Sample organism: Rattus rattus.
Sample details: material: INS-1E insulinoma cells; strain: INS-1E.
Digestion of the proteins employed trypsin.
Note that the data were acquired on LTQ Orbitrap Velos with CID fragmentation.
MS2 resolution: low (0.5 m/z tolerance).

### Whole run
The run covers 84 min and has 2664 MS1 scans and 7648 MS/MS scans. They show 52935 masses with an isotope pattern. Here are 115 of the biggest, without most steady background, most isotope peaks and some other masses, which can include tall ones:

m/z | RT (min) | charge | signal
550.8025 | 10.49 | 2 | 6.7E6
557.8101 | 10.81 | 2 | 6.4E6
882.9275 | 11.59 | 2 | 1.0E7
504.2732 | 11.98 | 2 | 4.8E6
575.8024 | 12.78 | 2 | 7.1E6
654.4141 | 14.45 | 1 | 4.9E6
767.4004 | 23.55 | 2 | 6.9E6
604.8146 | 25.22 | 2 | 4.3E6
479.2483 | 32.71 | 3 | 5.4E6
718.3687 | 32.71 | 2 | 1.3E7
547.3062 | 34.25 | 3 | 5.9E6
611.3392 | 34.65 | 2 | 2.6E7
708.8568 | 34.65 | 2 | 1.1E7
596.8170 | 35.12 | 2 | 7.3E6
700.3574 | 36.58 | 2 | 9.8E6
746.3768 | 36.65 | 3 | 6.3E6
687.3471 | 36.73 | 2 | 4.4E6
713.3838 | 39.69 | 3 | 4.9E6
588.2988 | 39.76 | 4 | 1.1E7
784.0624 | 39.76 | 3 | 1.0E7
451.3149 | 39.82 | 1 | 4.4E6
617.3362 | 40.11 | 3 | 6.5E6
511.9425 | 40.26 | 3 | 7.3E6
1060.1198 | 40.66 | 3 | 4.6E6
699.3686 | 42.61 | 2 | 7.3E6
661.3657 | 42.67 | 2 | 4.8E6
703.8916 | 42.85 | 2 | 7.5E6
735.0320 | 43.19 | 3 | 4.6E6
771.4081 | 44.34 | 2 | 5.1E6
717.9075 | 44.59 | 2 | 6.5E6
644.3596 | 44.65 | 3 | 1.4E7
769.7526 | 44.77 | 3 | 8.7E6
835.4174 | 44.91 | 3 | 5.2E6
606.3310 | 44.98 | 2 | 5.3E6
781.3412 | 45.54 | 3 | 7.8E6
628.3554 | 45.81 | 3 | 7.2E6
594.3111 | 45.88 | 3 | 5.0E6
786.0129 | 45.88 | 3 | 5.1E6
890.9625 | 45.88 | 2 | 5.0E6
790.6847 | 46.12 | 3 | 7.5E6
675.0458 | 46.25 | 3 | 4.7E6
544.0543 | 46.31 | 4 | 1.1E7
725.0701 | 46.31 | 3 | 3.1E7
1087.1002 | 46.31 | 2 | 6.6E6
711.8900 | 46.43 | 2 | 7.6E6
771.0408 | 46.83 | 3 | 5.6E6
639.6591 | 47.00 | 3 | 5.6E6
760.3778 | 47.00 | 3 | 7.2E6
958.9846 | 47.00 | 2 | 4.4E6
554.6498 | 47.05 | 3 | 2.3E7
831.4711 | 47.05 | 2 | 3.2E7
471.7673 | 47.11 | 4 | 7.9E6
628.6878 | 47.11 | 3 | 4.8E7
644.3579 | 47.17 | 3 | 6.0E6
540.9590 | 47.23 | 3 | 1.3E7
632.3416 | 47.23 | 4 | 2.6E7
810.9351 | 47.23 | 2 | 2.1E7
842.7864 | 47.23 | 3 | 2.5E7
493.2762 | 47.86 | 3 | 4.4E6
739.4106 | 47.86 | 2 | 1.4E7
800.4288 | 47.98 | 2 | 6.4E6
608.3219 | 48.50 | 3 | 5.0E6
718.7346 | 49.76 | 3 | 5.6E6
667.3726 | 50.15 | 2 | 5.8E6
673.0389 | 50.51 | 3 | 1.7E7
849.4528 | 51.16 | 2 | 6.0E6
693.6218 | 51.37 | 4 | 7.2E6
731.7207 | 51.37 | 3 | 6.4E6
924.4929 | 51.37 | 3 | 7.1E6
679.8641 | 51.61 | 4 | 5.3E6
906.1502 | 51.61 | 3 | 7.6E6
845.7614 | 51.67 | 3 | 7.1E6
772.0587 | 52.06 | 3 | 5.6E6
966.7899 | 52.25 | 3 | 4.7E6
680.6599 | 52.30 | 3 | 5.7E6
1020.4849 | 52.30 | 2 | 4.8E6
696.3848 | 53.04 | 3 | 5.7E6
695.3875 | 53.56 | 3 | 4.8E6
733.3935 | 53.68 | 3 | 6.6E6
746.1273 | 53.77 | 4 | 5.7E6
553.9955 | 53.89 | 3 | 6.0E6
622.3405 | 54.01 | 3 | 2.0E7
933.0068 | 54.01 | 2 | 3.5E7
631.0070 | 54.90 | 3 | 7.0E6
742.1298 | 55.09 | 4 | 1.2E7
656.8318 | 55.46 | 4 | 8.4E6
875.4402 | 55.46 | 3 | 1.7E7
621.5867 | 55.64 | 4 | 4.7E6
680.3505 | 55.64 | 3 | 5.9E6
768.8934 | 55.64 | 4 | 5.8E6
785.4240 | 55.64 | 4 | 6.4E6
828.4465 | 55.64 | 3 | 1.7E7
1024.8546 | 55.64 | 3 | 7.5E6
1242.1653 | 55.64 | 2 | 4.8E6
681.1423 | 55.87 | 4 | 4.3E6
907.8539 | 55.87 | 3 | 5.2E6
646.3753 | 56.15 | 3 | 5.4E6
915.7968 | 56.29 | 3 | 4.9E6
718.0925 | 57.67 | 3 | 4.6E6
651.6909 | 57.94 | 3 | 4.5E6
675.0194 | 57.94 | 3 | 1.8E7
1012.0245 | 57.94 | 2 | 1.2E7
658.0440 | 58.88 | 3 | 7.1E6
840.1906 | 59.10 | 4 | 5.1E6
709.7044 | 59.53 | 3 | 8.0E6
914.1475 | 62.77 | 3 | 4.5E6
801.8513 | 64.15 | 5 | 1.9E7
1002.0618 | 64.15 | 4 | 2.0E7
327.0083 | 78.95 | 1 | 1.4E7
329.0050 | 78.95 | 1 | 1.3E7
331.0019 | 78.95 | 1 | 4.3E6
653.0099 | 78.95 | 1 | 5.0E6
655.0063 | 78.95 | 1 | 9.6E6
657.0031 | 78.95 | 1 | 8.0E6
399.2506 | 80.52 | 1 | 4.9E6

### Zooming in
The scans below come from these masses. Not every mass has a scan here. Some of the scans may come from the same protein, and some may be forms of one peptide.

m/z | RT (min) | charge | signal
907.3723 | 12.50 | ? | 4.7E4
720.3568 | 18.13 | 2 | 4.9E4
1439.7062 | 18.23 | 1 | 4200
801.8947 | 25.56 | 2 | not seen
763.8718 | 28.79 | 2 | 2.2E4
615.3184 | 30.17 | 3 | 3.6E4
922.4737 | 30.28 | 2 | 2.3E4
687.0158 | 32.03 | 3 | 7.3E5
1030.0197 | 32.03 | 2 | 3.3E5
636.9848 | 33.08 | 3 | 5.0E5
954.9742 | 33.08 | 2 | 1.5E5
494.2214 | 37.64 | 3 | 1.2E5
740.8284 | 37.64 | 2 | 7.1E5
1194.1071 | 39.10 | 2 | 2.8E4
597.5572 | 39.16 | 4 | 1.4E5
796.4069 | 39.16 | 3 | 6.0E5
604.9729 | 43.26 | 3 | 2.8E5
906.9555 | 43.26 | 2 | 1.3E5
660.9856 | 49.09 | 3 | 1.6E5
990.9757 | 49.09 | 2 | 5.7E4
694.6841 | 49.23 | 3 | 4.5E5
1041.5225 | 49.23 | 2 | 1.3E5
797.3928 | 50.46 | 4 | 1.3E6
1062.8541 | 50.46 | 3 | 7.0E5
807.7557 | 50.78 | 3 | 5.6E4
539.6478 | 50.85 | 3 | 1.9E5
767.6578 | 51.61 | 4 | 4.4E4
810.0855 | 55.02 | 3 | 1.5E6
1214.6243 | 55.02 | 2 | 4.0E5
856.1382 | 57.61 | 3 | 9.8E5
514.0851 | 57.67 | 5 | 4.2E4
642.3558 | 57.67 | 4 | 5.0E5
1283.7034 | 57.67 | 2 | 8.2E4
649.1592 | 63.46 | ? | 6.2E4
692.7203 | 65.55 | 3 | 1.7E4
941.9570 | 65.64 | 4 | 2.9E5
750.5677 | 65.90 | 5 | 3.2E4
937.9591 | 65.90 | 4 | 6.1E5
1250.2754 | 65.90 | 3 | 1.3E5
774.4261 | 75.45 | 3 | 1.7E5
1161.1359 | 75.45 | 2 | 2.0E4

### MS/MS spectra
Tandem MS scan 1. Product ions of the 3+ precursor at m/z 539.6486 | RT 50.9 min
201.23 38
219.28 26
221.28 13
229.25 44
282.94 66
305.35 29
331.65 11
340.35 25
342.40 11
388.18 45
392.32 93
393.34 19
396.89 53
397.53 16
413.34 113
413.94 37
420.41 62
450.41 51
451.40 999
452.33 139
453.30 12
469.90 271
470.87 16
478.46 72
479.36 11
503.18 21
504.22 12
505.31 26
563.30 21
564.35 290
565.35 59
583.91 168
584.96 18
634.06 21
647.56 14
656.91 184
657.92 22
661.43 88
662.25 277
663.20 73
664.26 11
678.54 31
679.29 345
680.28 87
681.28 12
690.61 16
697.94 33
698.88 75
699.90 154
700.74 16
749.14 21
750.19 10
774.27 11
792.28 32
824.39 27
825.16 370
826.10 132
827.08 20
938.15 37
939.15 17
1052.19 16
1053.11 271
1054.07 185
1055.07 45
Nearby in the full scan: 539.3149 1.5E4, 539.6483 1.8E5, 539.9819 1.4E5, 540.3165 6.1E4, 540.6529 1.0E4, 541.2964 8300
Match: [+304.2054]-DLEYLDLK[+304.2054], near certain, 99%
From: Pleckstrin homology domain containing A7 (Plekha7, A0A8I6A1V7, Rattus norvegicus)
Peak assignments:
- y1 +K[+304.2054], 451.40
- y2 +L, 564.35
- y3 +D, 679.29
- y3^2, 340.35
- y4 +L, 792.28
- y4^2, 396.89
- y5^2 +Y, 478.46
- b3 +[+304.2054]-DLE, 662.25
- b4 +Y, 825.16
- b4^2, 413.34
- b5^2 +L, 469.90
- b7^2 +DL, 583.91
- y3-H2O, 661.43
- a1, 392.32
- a2, 505.31
- y1 13C, 452.33
- y2 13C, 565.35
- b3 13C, 663.20
- y3 13C, 680.28
- b4 13C, 826.10

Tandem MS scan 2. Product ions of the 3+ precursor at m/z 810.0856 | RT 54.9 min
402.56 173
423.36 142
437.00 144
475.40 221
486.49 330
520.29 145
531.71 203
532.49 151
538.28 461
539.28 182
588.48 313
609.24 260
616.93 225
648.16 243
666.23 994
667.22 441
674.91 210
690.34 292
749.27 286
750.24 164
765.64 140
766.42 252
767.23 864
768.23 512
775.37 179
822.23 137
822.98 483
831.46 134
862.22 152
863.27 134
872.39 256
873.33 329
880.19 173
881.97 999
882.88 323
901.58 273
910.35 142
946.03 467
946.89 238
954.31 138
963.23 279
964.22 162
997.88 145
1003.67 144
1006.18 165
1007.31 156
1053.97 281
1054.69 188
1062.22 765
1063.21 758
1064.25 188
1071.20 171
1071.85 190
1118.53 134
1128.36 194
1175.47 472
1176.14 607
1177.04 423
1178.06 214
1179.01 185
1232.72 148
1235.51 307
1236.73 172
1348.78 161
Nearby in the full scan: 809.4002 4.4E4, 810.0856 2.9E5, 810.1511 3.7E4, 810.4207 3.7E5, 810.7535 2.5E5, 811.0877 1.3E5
Match: [+304.2054]-GITNLC[+57.0215]VIGGDGSLTGADTFR, near certain, 99%
From: ATP-dependent 6-phosphofructokinase (Pfkm, A0A0G2KBC7, Rattus norvegicus)
Peak assignments:
- y3 +TFR, 423.36
- y4 +D, 538.28
- y5 +A, 609.24
- y6 +G, 666.23
- y7 +T, 767.23
- y8 +L, 880.19
- b4, 690.34
- b8, 1175.47
- b9 +G, 1232.72
- b14^2, 831.46
- b15^2 +T, 881.97
- b16^2 +G, 910.35
- b17^2 +A, 946.03
- b18^2 +D, 1003.67
- b19^2 +T, 1053.97
- y6-H2O, 648.16
- y7-H2O, 749.27
- b16-H2O^2, 901.58
- b20-H2O^2, 1118.53
- a5 or b13^2, 775.37
- y4 13C, 539.28
- y6 13C, 667.22
- y7-H2O 13C, 750.24
- y7 13C, 768.23

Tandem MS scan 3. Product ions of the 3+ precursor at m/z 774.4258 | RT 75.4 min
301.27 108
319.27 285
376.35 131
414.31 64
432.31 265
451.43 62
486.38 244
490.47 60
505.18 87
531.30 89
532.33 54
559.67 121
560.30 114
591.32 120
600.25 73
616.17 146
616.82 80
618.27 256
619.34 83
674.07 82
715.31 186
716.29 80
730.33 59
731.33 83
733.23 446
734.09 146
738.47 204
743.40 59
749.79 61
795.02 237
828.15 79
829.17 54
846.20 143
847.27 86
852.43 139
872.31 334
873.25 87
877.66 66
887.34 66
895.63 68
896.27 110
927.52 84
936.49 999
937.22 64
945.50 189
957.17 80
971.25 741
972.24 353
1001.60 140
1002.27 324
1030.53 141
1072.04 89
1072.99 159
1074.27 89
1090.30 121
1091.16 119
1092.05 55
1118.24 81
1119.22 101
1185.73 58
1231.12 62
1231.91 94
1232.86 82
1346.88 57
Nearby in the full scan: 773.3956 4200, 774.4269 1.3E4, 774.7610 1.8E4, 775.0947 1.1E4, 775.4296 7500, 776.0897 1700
Match: [+304.2054]-ANTPALVFLDEIDSVLGSR, near certain, 99%
From: ATPase family gene 2 protein homolog B (Afg2b, D4A2B7, Rattus norvegicus)
Peak assignments:
- y3 +GSR, 319.27
- y4 +L, 432.31
- y5 +V, 531.30
- y6 +S, 618.27
- y7 +D, 733.23
- y8 +I, 846.20
- y10 +DE, 1090.30
- b3 +[+304.2054]-ANT, 591.32
- b6 +PAL, 872.31
- b7 +V, 971.25
- b7^2, 486.38
- b9^2 +FL, 616.17
- b10 +D, 1346.88
- b10^2, 674.07
- b11^2 +E, 738.47
- b12^2 +I, 795.02
- b13^2 +D, 852.43
- b14^2 +S, 896.27
- b15^2 +V, 945.50
- b16^2 +L, 1002.27
- b17^2 +G, 1030.53
- b18^2 +S, 1074.27
- y6-H2O, 600.25
- y7-H2O, 715.31
- b15-H2O^2, 936.49
- a5, 731.33
- y6 13C, 619.34
- y7 13C, 734.09
- y8 13C, 847.27
- b6 13C, 873.25
- b7 13C, 972.24

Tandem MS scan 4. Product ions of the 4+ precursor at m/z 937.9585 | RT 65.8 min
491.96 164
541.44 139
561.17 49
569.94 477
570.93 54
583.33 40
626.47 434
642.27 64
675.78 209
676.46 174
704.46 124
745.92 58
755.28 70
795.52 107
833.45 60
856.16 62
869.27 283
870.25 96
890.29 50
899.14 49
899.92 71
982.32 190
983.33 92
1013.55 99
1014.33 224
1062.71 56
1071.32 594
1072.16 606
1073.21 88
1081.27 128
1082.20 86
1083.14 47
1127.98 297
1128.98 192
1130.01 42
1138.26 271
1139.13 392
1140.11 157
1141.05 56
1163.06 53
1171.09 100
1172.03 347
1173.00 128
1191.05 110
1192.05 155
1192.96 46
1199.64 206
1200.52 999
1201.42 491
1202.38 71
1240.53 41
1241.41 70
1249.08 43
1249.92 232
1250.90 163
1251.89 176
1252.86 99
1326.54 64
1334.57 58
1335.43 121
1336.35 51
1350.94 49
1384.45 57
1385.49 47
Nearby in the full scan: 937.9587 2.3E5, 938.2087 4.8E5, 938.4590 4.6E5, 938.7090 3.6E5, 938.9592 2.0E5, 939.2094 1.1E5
Match: [+304.2054]-SSYLNIVGLVGSIDNDFC[+57.0215]GTDM[+15.9949]TIGTDSALHR, near certain, 99%
From: ATP-dependent 6-phosphofructokinase (Pfkm, A0A0G2KBC7, Rattus norvegicus)
Peak assignments:
- y5, 583.33
- y8 +GTD, 856.16
- y16^2, 899.14
- y18^2 +ND, 1014.33
- y18^3, 676.46
- y19^2 +D, 1071.32
- y20^2 +I, 1127.98
- y23^2 +VGS, 1249.92
- y25^2 +GL, 1334.57
- b3 +[+304.2054]-SSY, 642.27
- b4 +L, 755.28
- b5 +N, 869.27
- b6 +I, 982.32
- b7 +V, 1081.27
- b8^2 +G, 569.94
- b9^2 +L, 626.47
- b11^2 +VG, 704.46
- y22-H2O^2, 1191.05
- y23-H2O^2, 1240.53
- b5 13C, 870.25
- b6 13C, 983.33
- b7 13C, 1082.20

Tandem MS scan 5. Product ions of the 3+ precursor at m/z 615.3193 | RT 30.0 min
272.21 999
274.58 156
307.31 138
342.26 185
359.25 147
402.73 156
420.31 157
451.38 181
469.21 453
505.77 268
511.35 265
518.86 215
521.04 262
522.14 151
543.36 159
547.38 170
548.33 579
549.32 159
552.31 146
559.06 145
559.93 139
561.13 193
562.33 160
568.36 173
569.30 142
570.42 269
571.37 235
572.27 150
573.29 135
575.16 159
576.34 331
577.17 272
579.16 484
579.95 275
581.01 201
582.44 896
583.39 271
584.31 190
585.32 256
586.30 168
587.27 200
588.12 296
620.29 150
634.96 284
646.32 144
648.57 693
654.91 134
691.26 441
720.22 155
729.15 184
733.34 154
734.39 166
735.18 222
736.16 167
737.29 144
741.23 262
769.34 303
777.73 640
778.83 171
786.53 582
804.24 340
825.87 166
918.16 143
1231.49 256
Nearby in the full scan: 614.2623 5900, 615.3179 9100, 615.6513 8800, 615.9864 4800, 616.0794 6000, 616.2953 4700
Match: [+304.2054]-SEVALNGQQPEDPR, near certain, 99%
From: Similar to human chromosome 6 open reading frame 132 (C9h6orf132, A0A8I6A9H1, Rattus norvegicus)
Peak assignments:
- y2 +PR, 272.21
- y5^2 +PED, 307.31
- y6 +Q, 741.23
- b3 +[+304.2054]-SEV, 620.29
- b4 +A, 691.26
- b5 +L, 804.24
- b8^2 +NGQ, 552.31
- b9 +Q, 1231.49
- b11^2 +PE, 729.15
- b8-H2O^2, 543.36
- b12-H2O^2, 777.73
- b2 or y9^2, 521.04
- b12^2 or b5-H2O, 786.53

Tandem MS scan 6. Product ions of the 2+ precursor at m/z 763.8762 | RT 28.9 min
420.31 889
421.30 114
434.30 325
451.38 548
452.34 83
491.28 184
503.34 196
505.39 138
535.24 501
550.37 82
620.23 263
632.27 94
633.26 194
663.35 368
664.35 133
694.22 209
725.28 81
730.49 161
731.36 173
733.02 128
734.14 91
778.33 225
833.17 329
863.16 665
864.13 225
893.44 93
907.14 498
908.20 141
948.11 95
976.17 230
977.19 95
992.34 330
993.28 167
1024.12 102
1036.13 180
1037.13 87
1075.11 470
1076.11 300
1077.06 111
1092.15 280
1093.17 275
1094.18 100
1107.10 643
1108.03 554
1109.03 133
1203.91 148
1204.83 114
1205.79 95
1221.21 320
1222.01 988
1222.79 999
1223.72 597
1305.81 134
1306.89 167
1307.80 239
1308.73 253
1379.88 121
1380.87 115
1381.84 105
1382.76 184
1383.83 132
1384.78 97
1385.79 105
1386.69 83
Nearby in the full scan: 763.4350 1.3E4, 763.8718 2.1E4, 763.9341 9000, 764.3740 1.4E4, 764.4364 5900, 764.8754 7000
Match: no reliable match

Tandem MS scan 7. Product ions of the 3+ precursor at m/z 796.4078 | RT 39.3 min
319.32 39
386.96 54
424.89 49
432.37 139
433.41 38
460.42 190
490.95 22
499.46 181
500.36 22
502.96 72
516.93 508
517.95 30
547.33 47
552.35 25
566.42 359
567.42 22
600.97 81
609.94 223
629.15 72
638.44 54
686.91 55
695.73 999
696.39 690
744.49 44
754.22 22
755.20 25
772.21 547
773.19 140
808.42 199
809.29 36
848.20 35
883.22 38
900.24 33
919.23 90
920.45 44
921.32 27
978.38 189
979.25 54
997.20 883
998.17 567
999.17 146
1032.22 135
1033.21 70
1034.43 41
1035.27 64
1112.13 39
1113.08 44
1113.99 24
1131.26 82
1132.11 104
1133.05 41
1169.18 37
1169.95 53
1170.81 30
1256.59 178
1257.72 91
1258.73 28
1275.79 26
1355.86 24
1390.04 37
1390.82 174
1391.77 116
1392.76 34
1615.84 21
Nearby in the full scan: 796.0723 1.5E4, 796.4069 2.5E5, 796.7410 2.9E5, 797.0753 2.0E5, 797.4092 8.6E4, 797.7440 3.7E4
Match: [+304.2054]-REEEALVSGDPQPQDLGSR, near certain, 99%
From: Chromobox 4 (Cbx4, A0A8I6ACN6, Rattus norvegicus)
Peak assignments:
- y4, 432.37
- y7 +PQD, 772.21
- y8 +Q, 900.24
- y9 +P, 997.20
- y9^2, 499.46
- y12 +SGD, 1256.59
- b4, 848.20
- b5 +A, 919.23
- b5^2, 460.42
- b6 +L, 1032.22
- b6^2, 516.93
- b7 +V, 1131.26
- b7^2, 566.42
- b8^2 +S, 609.94
- b9^2 +G, 638.44
- b10^2 +D, 695.73
- b11^2 +P, 744.49
- b12 +Q, 1615.84
- b12^2, 808.42
- b15^2 +PQD, 978.38
- y7-H2O, 754.22
- y7-NH3, 755.20
- y8-NH3, 883.22
- y4 13C, 433.41
- y7 13C, 773.19
- y9 13C, 998.17
- b6 13C, 1033.21
- y12 13C, 1257.72

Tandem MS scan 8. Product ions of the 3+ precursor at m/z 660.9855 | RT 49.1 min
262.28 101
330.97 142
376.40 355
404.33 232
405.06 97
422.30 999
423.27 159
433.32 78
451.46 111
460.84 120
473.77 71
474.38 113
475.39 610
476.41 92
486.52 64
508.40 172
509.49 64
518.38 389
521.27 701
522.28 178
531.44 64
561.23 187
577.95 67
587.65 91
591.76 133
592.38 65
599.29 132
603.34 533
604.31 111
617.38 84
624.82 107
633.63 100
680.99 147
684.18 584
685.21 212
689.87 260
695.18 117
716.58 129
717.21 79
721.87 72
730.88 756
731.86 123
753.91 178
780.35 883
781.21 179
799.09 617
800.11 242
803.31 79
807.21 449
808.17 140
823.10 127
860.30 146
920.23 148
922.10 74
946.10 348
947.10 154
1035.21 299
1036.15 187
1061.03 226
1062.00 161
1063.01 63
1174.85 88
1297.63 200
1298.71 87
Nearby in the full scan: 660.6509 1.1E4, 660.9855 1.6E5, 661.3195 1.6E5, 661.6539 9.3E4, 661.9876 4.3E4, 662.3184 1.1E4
Match: [+304.2054]-AVQGM[+15.9949]LDFDYVC[+57.0215]SR, near certain, 99%
From: ATP-citrate synthase (Acly, P16638, Rattus norvegicus)
Peak assignments:
- y2 +SR, 262.28
- y3 +C[+57.0215], 422.30
- y4 +V, 521.27
- y5 +Y, 684.18
- y6 +D, 799.09
- y7 +F, 946.10
- y7^2, 473.77
- y8^2 +D, 531.44
- y9^2 +L, 587.65
- y11^2 +GM[+15.9949], 689.87
- y12^2 +Q, 753.91
- y13^2 +V, 803.31
- b1 +[+304.2054]-A, 376.40
- b2 +V, 475.39
- b3 +Q, 603.34
- b5 +GM[+15.9949], 807.21
- b6^2 +L, 460.84
- b7^2 +D, 518.38
- b8^2 +F, 591.76
- b9 +D, 1297.63
- b10^2 +Y, 730.88
- b11^2 +V, 780.35
- b12^2 +C[+57.0215], 860.30
- y3-NH3, 405.06
- b10-H2O^2, 721.87
- y3 13C, 423.27
- b2 13C, 476.41
- y4 13C, 522.28
- b3 13C, 604.31
- y5 13C, 685.21
- y6 13C, 800.11
- b5 13C, 808.17
- y7 13C, 947.10
- b9 13C, 1298.71

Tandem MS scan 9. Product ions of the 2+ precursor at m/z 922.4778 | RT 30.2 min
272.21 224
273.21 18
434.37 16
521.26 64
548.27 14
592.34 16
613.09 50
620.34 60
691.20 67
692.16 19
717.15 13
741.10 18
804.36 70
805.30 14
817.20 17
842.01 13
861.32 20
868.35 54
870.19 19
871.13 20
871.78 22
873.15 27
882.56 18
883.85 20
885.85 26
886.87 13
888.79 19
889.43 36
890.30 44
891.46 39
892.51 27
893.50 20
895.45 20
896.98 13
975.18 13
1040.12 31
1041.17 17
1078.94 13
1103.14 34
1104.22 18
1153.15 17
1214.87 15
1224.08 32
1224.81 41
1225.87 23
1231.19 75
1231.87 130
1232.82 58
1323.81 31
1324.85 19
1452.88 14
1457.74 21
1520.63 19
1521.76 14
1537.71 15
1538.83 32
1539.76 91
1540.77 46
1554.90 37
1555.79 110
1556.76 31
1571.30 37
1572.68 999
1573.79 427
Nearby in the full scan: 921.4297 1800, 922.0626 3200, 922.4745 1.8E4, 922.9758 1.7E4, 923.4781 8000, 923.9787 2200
Same neutral mass as scan 5, at another charge and at about the same time. Recurring here: scan 5's b3, b4, b5, b9 and y2.
Match: [+304.2054]-SEVALNGQQPEDPR, near certain, 99%
From: Similar to human chromosome 6 open reading frame 132 (C9h6orf132, A0A8I6A9H1, Rattus norvegicus)
Peak assignments:
- y2 +PR, 272.21
- y5 +PED, 613.09
- b2 +[+304.2054]-SE, 521.26
- b3 +V, 620.34
- b4 +A, 691.20
- b5 +L, 804.36
- b9, 1231.87
- b11 +PE, 1457.74
- b12 +D, 1572.68
- b12-NH3, 1555.79
- a6, 890.30
- b4 13C, 692.16
- b5 13C, 805.30
- b9 13C, 1232.82
- b12-NH3 13C, 1556.76
- b12 13C, 1573.79

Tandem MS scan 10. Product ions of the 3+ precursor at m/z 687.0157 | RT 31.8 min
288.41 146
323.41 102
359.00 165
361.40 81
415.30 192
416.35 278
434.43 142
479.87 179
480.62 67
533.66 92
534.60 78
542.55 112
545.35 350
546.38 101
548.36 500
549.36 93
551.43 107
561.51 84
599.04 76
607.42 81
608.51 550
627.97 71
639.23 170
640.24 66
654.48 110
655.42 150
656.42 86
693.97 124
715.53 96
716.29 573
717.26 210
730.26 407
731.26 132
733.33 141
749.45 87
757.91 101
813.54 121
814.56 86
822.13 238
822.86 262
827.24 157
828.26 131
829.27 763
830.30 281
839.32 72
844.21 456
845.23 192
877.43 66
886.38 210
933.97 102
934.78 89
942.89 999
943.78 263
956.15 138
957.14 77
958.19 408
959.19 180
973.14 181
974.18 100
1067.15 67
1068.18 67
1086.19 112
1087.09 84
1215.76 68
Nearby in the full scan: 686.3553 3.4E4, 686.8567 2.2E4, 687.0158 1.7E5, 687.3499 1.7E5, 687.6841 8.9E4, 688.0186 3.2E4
Match: [+304.2054]-ENPALEQENGQEQLR, near certain, 99%
From: GPRIN family member 3 (Gprin3, A0ABK0LZG4, Rattus norvegicus)
Peak assignments:
- y3 +QLR, 416.35
- y4 +E, 545.35
- y6 +GQ, 730.26
- y7 +N, 844.21
- y9^2 +QE, 551.43
- b2 +[+304.2054]-EN, 548.36
- b4 +PA, 716.29
- b5 +L, 829.27
- b6 +E, 958.19
- b8^2 +QE, 608.51
- b10^2 +NG, 693.97
- b11^2 +Q, 757.91
- b13^2 +EQ, 886.38
- b14^2 +L, 942.89
- b13-H2O^2, 877.43
- b14-H2O^2, 933.97
- y14^2 or b12-H2O^2, 813.54
- y4 13C, 546.38
- b2 13C, 549.36
- b4 13C, 717.26
- y6 13C, 731.26
- b5 13C, 830.30
- y7 13C, 845.23
- b6 13C, 959.19

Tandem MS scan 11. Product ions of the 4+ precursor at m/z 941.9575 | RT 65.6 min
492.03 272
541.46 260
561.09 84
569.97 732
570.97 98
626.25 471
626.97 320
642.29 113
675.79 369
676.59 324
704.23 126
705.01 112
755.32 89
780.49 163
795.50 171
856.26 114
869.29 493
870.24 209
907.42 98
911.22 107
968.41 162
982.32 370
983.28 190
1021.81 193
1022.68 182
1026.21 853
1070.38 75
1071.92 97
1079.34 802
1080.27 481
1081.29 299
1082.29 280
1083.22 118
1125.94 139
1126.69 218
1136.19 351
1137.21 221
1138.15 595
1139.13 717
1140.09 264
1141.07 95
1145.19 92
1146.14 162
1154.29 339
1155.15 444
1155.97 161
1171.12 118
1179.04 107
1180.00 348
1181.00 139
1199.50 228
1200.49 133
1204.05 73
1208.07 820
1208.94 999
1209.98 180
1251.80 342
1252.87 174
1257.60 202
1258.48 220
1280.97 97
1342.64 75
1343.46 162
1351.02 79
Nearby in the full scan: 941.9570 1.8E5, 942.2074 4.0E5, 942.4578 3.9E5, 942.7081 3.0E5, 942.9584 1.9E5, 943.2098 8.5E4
Match: [+304.2054]-SSYLNIVGLVGSIDNDFC[+57.0215]GTDM[+31.9898]TIGTDSALHR, long shot, 35%; another sequence or form, likely, 65%
From: ATP-dependent 6-phosphofructokinase (Pfkm, A0A0G2KBC7, Rattus norvegicus), if the peptide is right
Peak assignments:
- y8, 856.26
- y10 +TI, 1070.38
- y16^2, 907.42
- y18^2 +ND, 1021.81
- y19^2 +D, 1079.34
- y20^2 +I, 1136.19
- y21^2 +S, 1180.00
- y22^2 +G, 1208.07
- y25^2 +GLV, 1342.64
- b3 +[+304.2054]-SSY, 642.29
- b4 +L, 755.32
- b5 +N, 869.29
- b6 +I, 982.32
- b9 +VGL, 1251.80
- b20^2, 1208.94
- y23^2 or b21-H2O^2, 1257.60
- b5 13C, 870.24
- b6 13C, 983.28
- b9 13C, 1252.87

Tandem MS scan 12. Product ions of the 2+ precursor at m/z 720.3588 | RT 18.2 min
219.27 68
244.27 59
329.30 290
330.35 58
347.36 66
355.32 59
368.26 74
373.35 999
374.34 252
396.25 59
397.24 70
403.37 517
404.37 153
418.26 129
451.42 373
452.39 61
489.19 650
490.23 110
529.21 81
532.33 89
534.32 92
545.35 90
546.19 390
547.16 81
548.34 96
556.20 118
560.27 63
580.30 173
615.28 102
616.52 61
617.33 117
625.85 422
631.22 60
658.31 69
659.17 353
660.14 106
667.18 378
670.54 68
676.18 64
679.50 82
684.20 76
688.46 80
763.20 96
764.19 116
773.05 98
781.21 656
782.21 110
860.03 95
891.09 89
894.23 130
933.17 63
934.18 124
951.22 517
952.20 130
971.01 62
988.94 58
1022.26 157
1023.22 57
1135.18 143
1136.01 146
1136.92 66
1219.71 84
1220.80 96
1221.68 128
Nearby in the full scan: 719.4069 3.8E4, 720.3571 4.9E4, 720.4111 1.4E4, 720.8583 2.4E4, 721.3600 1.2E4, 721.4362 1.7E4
Match: [+42.0106]-M[+15.9949]NNAGLNSEK[+304.2054], near certain, 99%
From: Bleomycin hydrolase (Blmh, P70645, Rattus norvegicus)
Peak assignments:
- y1 +K[+304.2054], 451.42
- y2 +E, 580.30
- y3 +S, 667.18
- y4 +N, 781.21
- y5 +L, 894.23
- y6 +G, 951.22
- y7 +A, 1022.26
- y9^2 +NN, 625.85
- b3 +[+42.0106]-M[+15.9949]NN, 418.26
- b4 +A, 489.19
- b5 +G, 546.19
- b6 +L, 659.17
- b7 +N, 773.05
- b8 +S, 860.03
- b5-NH3, 529.21
- a6, 631.22
- y1 13C, 452.39
- b4 13C, 490.23
- b5 13C, 547.16
- b6 13C, 660.14
- y4 13C, 782.21
- y6 13C, 952.20
- y7 13C, 1023.22

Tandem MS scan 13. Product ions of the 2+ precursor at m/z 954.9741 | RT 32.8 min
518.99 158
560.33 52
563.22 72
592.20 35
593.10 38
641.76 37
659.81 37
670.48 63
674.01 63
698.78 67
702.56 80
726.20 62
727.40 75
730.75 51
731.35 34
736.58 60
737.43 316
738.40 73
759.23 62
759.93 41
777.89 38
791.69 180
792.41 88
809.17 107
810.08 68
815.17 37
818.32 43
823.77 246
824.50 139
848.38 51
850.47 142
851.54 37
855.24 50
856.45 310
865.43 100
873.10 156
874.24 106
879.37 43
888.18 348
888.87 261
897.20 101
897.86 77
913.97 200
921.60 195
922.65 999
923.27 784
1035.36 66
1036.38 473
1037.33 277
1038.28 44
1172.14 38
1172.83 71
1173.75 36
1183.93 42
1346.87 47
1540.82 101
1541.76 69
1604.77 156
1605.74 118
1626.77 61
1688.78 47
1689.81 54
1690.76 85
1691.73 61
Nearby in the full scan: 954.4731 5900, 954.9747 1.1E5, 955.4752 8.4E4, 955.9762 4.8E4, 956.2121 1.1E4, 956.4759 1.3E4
Match: [+304.2054]-K[+304.2054]LADM[+15.9949]YGGGEED, near certain, 99%
From: Cadherin-1 (Cdh1, Q9R0T4, Rattus norvegicus)
Peak assignments:
- y6, 563.22
- y7 +Y, 726.20
- y8 +M[+15.9949], 873.10
- b1 +[+304.2054]-K[+304.2054], 737.43
- b2 +L, 850.47
- b3 +A, 921.60
- b4 +D, 1036.38
- b10^2, 823.77
- b11^2 +E, 888.18
- y8-H2O, 855.24
- b1 13C, 738.40
- b2 13C, 851.54
- y8 13C, 874.24
- b4 13C, 1037.33

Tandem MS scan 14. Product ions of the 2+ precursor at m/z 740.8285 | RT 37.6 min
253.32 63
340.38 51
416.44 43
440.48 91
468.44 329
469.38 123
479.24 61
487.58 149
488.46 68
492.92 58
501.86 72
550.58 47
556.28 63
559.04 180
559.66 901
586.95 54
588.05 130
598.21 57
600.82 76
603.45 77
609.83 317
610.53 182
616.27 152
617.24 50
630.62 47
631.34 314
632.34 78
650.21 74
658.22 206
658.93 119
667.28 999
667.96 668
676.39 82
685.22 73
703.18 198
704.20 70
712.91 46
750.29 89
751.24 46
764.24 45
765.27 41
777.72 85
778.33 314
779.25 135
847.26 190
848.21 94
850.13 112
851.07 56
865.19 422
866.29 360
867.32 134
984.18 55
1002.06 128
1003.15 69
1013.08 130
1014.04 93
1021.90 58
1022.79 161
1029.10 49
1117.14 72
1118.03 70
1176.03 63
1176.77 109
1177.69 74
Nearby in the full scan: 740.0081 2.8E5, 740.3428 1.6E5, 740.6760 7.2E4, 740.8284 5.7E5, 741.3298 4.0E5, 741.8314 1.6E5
Match: [+304.2054]-YYFSHDTDE, near certain, 99%
From: Ubiquitin-like modifier activating enzyme 6 (Uba6, A0ABK0LTY5, Rattus norvegicus)
Peak assignments:
- y4, 479.24
- y5 +H, 616.27
- y6 +S, 703.18
- y7 +F, 850.13
- y8 +Y, 1013.08
- b1 +[+304.2054]-Y, 468.44
- b2 +Y, 631.34
- b3 +F, 778.33
- b4 +S, 865.19
- b6^2 +HD, 559.66
- b7^2 +T, 609.83
- b8^2 +D, 667.28
- y5-H2O, 598.21
- y6-H2O, 685.22
- b4-H2O, 847.26
- a2, 603.45
- a3, 750.29
- b1 13C, 469.38
- y5 13C, 617.24
- b2 13C, 632.34
- y6 13C, 704.20
- b3 13C, 779.25
- b4-H2O 13C, 848.21
- y7 13C, 851.07
- y8 13C, 1014.04

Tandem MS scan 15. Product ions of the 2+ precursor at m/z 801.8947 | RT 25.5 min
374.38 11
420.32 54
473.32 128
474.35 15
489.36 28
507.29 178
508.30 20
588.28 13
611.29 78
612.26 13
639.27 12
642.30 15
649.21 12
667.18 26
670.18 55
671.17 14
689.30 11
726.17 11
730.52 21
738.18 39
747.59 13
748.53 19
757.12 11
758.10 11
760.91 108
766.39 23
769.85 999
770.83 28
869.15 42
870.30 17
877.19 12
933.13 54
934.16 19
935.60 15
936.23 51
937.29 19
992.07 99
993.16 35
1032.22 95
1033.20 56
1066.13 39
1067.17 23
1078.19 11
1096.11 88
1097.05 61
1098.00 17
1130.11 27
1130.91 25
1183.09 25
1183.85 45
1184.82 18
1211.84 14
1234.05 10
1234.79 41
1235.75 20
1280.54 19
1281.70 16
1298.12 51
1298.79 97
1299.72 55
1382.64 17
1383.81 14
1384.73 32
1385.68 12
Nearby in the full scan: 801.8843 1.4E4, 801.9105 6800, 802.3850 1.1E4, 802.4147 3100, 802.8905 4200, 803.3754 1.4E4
Match: [+304.2054]-SDYPM[+15.9949]TDGQLR, very likely, 90%
From: Ubiquitin domain-containing protein 1 (Ubtd1, Q68FV8, Rattus norvegicus)
Peak assignments:
- y4, 473.32
- y8, 933.13
- y9 +Y, 1096.11
- b2 +[+304.2054]-SD, 507.29
- b3 +Y, 670.18
- y4 13C, 474.35
- b2 13C, 508.30
- y8 13C, 934.16
- y9 13C, 1097.05

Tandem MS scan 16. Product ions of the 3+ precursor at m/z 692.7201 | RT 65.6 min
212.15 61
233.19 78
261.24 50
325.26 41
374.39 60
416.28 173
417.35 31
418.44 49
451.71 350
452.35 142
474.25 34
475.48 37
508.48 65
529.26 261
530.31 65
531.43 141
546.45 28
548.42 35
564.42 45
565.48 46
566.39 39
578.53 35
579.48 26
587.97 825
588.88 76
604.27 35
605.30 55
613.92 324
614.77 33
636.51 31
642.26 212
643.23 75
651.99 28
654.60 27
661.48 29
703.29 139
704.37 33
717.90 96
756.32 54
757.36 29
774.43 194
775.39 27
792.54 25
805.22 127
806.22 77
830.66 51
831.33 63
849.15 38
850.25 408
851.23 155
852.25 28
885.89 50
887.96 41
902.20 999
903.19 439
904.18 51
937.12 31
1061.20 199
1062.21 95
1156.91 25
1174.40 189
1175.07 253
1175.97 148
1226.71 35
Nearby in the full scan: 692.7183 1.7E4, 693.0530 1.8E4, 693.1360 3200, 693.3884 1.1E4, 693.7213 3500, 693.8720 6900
Match: no reliable match

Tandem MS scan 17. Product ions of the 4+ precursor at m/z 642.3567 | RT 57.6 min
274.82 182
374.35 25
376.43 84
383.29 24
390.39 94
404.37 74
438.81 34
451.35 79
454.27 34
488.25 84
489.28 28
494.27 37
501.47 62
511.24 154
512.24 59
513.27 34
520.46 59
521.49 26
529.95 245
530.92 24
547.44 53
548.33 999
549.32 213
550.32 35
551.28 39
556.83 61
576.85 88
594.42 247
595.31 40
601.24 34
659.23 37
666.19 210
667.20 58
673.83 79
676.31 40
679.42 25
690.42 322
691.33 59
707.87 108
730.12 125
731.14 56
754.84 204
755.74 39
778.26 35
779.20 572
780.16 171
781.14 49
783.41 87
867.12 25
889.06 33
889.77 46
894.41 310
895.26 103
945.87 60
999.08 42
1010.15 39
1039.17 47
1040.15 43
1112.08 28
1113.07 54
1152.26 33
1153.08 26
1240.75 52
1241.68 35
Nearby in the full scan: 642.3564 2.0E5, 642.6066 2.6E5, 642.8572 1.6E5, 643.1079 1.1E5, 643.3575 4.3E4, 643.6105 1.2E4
Match: [+304.2054]-VM[+15.9949]DIPYLNLEGPDLQPK[+304.2054], near certain, 99%
From: Poly(A)-specific ribonuclease PARN (Parn, A0A8J8Y7Y5, Rattus norvegicus)
Peak assignments:
- y1 +K[+304.2054], 451.35
- y2 +P, 548.33
- y2^2, 274.82
- y3 +Q, 676.31
- y7^2, 529.95
- y8^2 +E, 594.42
- y10^2 +NL, 707.87
- y13^2 +PYL, 894.41
- b1 +[+304.2054]-V, 404.37
- b2 +M[+15.9949], 551.28
- b3 +D, 666.19
- b4 +I, 779.20
- b4^2, 390.39
- b7^2 +PYL, 576.85
- b9^2 +NL, 690.42
- b10^2 +E, 754.84
- b11^2 +G, 783.41
- b15^2, 1010.15
- a1, 376.43
- y2 13C, 549.32
- b3 13C, 667.20
- b4 13C, 780.16

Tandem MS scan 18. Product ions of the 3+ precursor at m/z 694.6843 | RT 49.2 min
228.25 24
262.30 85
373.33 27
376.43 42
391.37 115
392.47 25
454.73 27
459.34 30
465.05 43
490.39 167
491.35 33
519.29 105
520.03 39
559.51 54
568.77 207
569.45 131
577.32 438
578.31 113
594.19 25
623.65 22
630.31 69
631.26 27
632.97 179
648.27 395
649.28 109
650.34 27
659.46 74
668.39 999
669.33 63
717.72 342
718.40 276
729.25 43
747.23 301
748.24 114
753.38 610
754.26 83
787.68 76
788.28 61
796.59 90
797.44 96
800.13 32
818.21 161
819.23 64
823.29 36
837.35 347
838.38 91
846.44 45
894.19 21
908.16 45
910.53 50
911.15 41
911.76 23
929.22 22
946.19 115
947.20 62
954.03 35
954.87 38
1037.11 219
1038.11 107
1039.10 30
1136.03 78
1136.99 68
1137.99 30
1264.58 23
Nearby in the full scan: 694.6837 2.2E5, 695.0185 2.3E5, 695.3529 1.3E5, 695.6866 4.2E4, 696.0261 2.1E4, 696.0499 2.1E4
Match: [+304.2054]-AW[+31.9898]QDAEVQAVASVESR, very likely, 90%
From: GPRIN family member 3 (Gprin3, A0ABK0LZG4, Rattus norvegicus)
Peak assignments:
- y2 +SR, 262.30
- y3 +E, 391.37
- y4 +V, 490.39
- y5 +S, 577.32
- y6 +A, 648.27
- y7 +V, 747.23
- y8 +A, 818.21
- b2 +[+304.2054]-AW[+31.9898], 594.19
- b4 +QD, 837.35
- b6^2 +AE, 519.29
- b7^2 +V, 568.77
- b8 +Q, 1264.58
- b8^2, 632.97
- b9^2 +A, 668.39
- b10^2 +V, 717.72
- b11^2 +A, 753.38
- b13^2 +SV, 846.44
- b14^2 +E, 911.15
- y6-H2O, 630.31
- y7-H2O, 729.25
- y3 13C, 392.47
- y4 13C, 491.35
- y5 13C, 578.31
- y6 13C, 649.28
- y7 13C, 748.24
- y8 13C, 819.23
- b4 13C, 838.38

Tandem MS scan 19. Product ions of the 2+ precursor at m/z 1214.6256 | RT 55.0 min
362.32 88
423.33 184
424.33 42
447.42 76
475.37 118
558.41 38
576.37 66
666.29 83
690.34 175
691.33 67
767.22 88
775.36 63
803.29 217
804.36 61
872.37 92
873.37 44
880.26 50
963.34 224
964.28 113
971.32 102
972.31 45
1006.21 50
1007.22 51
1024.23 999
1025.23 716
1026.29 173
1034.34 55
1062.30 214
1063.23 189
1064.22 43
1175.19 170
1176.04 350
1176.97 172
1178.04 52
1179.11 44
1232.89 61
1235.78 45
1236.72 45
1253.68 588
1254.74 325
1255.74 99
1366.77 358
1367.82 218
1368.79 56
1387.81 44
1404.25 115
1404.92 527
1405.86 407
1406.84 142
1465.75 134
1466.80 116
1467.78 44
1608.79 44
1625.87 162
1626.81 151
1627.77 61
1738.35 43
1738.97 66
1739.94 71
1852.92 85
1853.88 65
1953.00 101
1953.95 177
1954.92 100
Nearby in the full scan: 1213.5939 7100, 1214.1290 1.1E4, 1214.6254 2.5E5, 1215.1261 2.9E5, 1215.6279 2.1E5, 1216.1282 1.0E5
The same neutral mass as scan 2, at another charge and at about the same time. Recurring here: that scan's b4, b9, y3, y6, y7 and y8.
Match: [+304.2054]-GITNLC[+57.0215]VIGGDGSLTGADTFR, near certain, 99%
From: ATP-dependent 6-phosphofructokinase (Pfkm, A0A0G2KBC7, Rattus norvegicus)
Peak assignments:
- y3 +TFR, 423.33
- y6 +GAD, 666.29
- y7 +T, 767.22
- y8 +L, 880.26
- y10 +GS, 1024.23
- y13 +GGD, 1253.68
- y14 +I, 1366.77
- y15 +V, 1465.75
- y16 +C[+57.0215], 1625.87
- y17 +L, 1738.97
- y18 +N, 1852.92
- y19 +T, 1953.95
- b1 +[+304.2054]-G, 362.32
- b2 +I, 475.37
- b3 +T, 576.37
- b4 +N, 690.34
- b5 +L, 803.29
- b6 +C[+57.0215], 963.34
- b8 +VI, 1176.04
- b9 +G, 1232.89
- b11 +GD, 1404.92
- y13-H2O, 1235.78
- y13-NH3, 1236.72
- y16-NH3, 1608.79
- b3-H2O, 558.41
- b11-NH3, 1387.81
- a2, 447.42
- a5, 775.36
- y3 13C, 424.33
- b4 13C, 691.33
- b5 13C, 804.36
- b6 13C, 964.28
- y10 13C, 1025.23
- b8 13C, 1176.97
- y13 13C, 1254.74
- y14 13C, 1367.82
- b11 13C, 1405.86
- y15 13C, 1466.80
- y16 13C, 1626.81
- y17 13C, 1739.94
- y18 13C, 1853.88
- y19 13C, 1954.92

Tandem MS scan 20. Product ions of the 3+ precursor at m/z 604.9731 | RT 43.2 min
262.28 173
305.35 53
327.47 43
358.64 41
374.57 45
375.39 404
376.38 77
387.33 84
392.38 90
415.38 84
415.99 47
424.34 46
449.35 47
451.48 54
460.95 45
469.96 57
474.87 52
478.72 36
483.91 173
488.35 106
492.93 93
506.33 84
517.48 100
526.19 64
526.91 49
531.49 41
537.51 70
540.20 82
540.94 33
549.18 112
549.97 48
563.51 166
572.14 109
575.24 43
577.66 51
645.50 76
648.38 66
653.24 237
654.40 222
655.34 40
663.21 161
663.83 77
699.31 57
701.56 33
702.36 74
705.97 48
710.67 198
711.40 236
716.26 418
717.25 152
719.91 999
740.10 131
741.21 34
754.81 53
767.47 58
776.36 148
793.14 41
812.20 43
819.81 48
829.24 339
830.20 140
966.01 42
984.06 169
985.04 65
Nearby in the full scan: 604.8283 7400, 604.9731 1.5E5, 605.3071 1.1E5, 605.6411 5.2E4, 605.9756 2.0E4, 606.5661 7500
Match: [+304.2054]-SGGM[+15.9949]SN[+0.9840]ELNNIISR, very likely, 95%
From: ATP-citrate synthase (Acly, P16638, Rattus norvegicus)
Peak assignments:
- y2 +SR, 262.28
- y3 +I, 375.39
- y4 +I, 488.35
- y6 +NN, 716.26
- y7 +L, 829.24
- y7^2, 415.38
- y13^2, 711.40
- b1 +[+304.2054]-S, 392.38
- b2 +G, 449.35
- b3 +G, 506.33
- b4 +M[+15.9949], 653.24
- b7^2 +SN[+0.9840]E, 492.93
- b8^2 +L, 549.18
- b10^2 +NN, 663.21
- b11^2 +I, 719.91
- b12^2 +I, 776.36
- y6-NH3, 699.31
- b7-H2O^2, 483.91
- b8-H2O^2, 540.20
- y3 13C, 376.38
- y6 13C, 717.25
- y7 13C, 830.20

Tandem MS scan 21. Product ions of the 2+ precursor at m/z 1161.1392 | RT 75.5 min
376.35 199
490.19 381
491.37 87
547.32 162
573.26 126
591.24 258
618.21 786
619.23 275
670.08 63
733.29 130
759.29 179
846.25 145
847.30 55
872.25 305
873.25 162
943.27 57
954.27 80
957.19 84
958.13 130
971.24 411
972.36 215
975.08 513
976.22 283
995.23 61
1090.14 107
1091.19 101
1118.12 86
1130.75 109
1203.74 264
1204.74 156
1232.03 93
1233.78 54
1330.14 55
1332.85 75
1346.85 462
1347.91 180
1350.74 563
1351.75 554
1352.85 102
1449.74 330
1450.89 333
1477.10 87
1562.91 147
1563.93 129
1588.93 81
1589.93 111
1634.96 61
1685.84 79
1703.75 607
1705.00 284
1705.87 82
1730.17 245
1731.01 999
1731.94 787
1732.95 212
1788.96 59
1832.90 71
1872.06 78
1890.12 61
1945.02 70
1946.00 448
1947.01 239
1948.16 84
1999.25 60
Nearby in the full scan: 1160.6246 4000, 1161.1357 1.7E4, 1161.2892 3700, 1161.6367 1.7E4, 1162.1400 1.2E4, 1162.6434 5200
Same neutral mass as scan 3, in a different charge state and at about the same time. Shared peaks include scan 3's b3, b6, b7, b10, y6, y7 and y8.
Match: [+304.2054]-ANTPALVFLDEIDSVLGSR, near certain, 99%
From: ATPase family gene 2 protein homolog B (Afg2b, D4A2B7, Rattus norvegicus)
Peak assignments:
- y6, 618.21
- y7 +D, 733.29
- y8 +I, 846.25
- y9 +E, 975.08
- y12 +FLD, 1350.74
- y13 +V, 1449.74
- y14 +L, 1562.91
- y16 +PA, 1731.01
- y18 +NT, 1946.00
- b1 +[+304.2054]-A, 376.35
- b2 +N, 490.19
- b3 +T, 591.24
- b5 +PA, 759.29
- b6 +L, 872.25
- b7 +V, 971.24
- b10 +FLD, 1346.85
- b12 +EI, 1588.93
- b13 +D, 1703.75
- b15 +SV, 1890.12
- y12-H2O, 1332.85
- b3-H2O, 573.26
- b4-H2O, 670.08
- b7-NH3, 954.27
- b13-H2O, 1685.84
- b15-H2O, 1872.06
- y11 or a9, 1203.74
- b2 13C, 491.37
- y6 13C, 619.23
- y8 13C, 847.30
- b6 13C, 873.25
- b7 13C, 972.36
- y9 13C, 976.22
- b10 13C, 1347.91
- y12 13C, 1351.75
- y13 13C, 1450.89
- y14 13C, 1563.93
- y16 13C, 1731.94
- y18 13C, 1947.01

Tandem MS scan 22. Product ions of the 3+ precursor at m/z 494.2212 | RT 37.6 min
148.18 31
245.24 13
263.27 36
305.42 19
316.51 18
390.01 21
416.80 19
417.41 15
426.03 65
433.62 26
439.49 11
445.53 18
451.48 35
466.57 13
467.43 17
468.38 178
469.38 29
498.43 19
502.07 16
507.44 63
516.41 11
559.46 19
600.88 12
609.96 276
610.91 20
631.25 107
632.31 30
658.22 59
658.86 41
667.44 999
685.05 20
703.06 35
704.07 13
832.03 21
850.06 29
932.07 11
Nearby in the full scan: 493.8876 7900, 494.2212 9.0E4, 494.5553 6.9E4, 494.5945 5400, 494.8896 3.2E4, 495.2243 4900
Same neutral mass as scan 14, in a different charge state and at about the same time. Recurring here: scan 14's b1, b2, b7^2, b8^2 and y6.
Match: [+304.2054]-YYFSHDTDE, near certain, 99%
From: Ubiquitin-like modifier activating enzyme 6 (Uba6, A0ABK0LTY5, Rattus norvegicus)
Peak assignments:
- y1 +E, 148.18
- y2 +D, 263.27
- y6, 703.06
- y7^2 +F, 426.03
- y8^2 +Y, 507.44
- b1 +[+304.2054]-Y, 468.38
- b2 +Y, 631.25
- b7^2, 609.96
- b8^2 +D, 667.44
- b8-H2O^2, 658.22
- b1 13C, 469.38
- b2 13C, 632.31
- y6 13C, 704.07

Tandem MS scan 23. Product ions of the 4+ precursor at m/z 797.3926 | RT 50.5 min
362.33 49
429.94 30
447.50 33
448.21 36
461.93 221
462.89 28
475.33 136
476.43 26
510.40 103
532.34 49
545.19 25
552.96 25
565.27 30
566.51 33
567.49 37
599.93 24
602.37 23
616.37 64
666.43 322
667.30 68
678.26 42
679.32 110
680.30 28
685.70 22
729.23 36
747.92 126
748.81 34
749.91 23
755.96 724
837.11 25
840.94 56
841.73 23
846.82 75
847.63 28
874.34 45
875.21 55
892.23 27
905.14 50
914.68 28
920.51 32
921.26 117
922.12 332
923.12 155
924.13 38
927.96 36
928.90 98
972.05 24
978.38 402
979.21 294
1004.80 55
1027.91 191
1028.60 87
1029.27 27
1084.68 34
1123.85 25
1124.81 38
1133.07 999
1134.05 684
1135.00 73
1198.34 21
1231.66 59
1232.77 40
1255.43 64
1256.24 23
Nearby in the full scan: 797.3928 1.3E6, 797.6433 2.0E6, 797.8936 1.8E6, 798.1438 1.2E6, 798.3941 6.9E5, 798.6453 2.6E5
Match: [+304.2054]-GIGM[+15.9949]NEPLVDC[+57.0215]EGYPRADVDLYQVR, near certain, 99%
From: 26S proteasome non-ATPase regulatory subunit 9 (Psmd9, Q9WTV5, Rattus norvegicus)
Peak assignments:
- y4, 565.27
- y11^2, 666.43
- y12^2 +Y, 747.92
- y14^2 +EG, 840.94
- y15^2 +C[+57.0215], 921.26
- y16^2 +D, 978.38
- y17^2 +V, 1027.91
- y18^2 +L, 1084.68
- y19^2 +P, 1133.07
- y19^3, 755.96
- b1 +[+304.2054]-G, 362.33
- b2 +I, 475.33
- b3 +G, 532.34
- b4 +M[+15.9949], 679.32
- b6^2 +NE, 461.93
- b7^2 +P, 510.40
- b9 +LV, 1231.66
- b14^2, 928.90
- b2 13C, 476.43
- b4 13C, 680.30
- b9 13C, 1232.77

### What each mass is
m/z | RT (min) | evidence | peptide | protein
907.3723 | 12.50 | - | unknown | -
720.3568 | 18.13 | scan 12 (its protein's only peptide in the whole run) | [+42.0106]-M[+15.9949]NNAGLNSEK[+304.2054] | Blmh (rests on one peptide)
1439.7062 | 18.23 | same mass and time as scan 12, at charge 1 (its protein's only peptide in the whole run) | [+42.0106]-M[+15.9949]NNAGLNSEK[+304.2054] | Blmh (rests on one peptide)
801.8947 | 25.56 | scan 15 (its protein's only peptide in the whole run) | [+304.2054]-SDYPM[+15.9949]TDGQLR | Ubtd1 (rests on one peptide)
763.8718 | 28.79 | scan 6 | unknown | -
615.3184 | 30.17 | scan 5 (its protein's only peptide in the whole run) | [+304.2054]-SEVALNGQQPEDPR | C9h6orf132 (rests on one peptide)
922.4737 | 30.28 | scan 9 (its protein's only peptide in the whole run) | [+304.2054]-SEVALNGQQPEDPR | C9h6orf132 (rests on one peptide)
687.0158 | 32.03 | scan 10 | [+304.2054]-ENPALEQENGQEQLR | Gprin3
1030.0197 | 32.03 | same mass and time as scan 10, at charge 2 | [+304.2054]-ENPALEQENGQEQLR | Gprin3
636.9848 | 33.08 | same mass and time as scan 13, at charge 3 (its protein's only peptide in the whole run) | [+304.2054]-K[+304.2054]LADM[+15.9949]YGGGEED | Cdh1 (rests on one peptide)
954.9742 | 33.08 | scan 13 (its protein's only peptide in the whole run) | [+304.2054]-K[+304.2054]LADM[+15.9949]YGGGEED | Cdh1 (rests on one peptide)
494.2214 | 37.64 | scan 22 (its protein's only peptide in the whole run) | [+304.2054]-YYFSHDTDE | Uba6 (rests on one peptide)
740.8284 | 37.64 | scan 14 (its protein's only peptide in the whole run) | [+304.2054]-YYFSHDTDE | Uba6 (rests on one peptide)
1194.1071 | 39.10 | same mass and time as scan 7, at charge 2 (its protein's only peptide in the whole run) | [+304.2054]-REEEALVSGDPQPQDLGSR | Cbx4 (rests on one peptide)
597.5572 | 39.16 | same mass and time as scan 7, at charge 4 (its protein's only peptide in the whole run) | [+304.2054]-REEEALVSGDPQPQDLGSR | Cbx4 (rests on one peptide)
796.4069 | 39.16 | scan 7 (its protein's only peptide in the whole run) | [+304.2054]-REEEALVSGDPQPQDLGSR | Cbx4 (rests on one peptide)
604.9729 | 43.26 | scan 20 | [+304.2054]-SGGM[+15.9949]SN[+0.9840]ELNNIISR | Acly
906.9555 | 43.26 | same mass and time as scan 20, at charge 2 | [+304.2054]-SGGM[+15.9949]SN[+0.9840]ELNNIISR | Acly
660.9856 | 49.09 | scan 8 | [+304.2054]-AVQGM[+15.9949]LDFDYVC[+57.0215]SR | Acly
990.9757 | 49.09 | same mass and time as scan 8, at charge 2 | [+304.2054]-AVQGM[+15.9949]LDFDYVC[+57.0215]SR | Acly
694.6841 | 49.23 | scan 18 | [+304.2054]-AW[+31.9898]QDAEVQAVASVESR | Gprin3
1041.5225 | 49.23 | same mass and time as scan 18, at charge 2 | [+304.2054]-AW[+31.9898]QDAEVQAVASVESR | Gprin3
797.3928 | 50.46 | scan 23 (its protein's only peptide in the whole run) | [+304.2054]-GIGM[+15.9949]NEPLVDC[+57.0215]EGYPRADVDLYQVR | Psmd9 (rests on one peptide)
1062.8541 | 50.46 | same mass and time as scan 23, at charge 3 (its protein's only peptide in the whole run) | [+304.2054]-GIGM[+15.9949]NEPLVDC[+57.0215]EGYPRADVDLYQVR | Psmd9 (rests on one peptide)
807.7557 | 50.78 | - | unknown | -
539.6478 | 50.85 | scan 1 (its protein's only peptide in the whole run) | [+304.2054]-DLEYLDLK[+304.2054] | Plekha7 (rests on one peptide)
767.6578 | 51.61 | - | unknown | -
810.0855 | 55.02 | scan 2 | [+304.2054]-GITNLC[+57.0215]VIGGDGSLTGADTFR | Pfkm
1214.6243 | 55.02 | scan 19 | [+304.2054]-GITNLC[+57.0215]VIGGDGSLTGADTFR | Pfkm
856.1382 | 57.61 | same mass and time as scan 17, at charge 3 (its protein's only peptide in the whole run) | [+304.2054]-VM[+15.9949]DIPYLNLEGPDLQPK[+304.2054] | Parn (rests on one peptide)
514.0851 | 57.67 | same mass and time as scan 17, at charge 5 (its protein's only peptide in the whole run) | [+304.2054]-VM[+15.9949]DIPYLNLEGPDLQPK[+304.2054] | Parn (rests on one peptide)
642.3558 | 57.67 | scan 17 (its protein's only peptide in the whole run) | [+304.2054]-VM[+15.9949]DIPYLNLEGPDLQPK[+304.2054] | Parn (rests on one peptide)
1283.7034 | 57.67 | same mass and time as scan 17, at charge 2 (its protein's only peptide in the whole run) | [+304.2054]-VM[+15.9949]DIPYLNLEGPDLQPK[+304.2054] | Parn (rests on one peptide)
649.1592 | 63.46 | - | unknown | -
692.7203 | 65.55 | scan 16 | unknown | -
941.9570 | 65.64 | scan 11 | [+304.2054]-SSYLNIVGLVGSIDNDFC[+57.0215]GTDM[+31.9898]TIGTDSALHR (only a guess) | Pfkm, if the peptide is right
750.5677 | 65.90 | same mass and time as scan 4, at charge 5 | [+304.2054]-SSYLNIVGLVGSIDNDFC[+57.0215]GTDM[+15.9949]TIGTDSALHR | Pfkm
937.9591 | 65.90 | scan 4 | [+304.2054]-SSYLNIVGLVGSIDNDFC[+57.0215]GTDM[+15.9949]TIGTDSALHR | Pfkm
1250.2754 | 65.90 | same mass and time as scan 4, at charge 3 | [+304.2054]-SSYLNIVGLVGSIDNDFC[+57.0215]GTDM[+15.9949]TIGTDSALHR | Pfkm
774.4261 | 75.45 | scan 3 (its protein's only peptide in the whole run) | [+304.2054]-ANTPALVFLDEIDSVLGSR | Afg2b (rests on one peptide)
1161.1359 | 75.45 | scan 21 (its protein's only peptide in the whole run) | [+304.2054]-ANTPALVFLDEIDSVLGSR | Afg2b (rests on one peptide)

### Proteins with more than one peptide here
- Scans 2, 4 and 19: 2 peptides of ATP-dependent 6-phosphofructokinase (Pfkm, A0A0G2KBC7, Rattus norvegicus). These scans cover residues 180-200 and 224-255 of its 851 residues. Scan 11 may belong here too.
- Scans 8 and 20: 2 peptides of ATP-citrate synthase (Acly, P16638, Rattus norvegicus). These scans cover residues 507-520 and 662-675 of its 1100 residues.
- Scans 10 and 18: 2 peptides of GPRIN family member 3 (Gprin3, A0ABK0LZG4, Rattus norvegicus). These scans cover residues 361-376 and 391-405 of its 812 residues.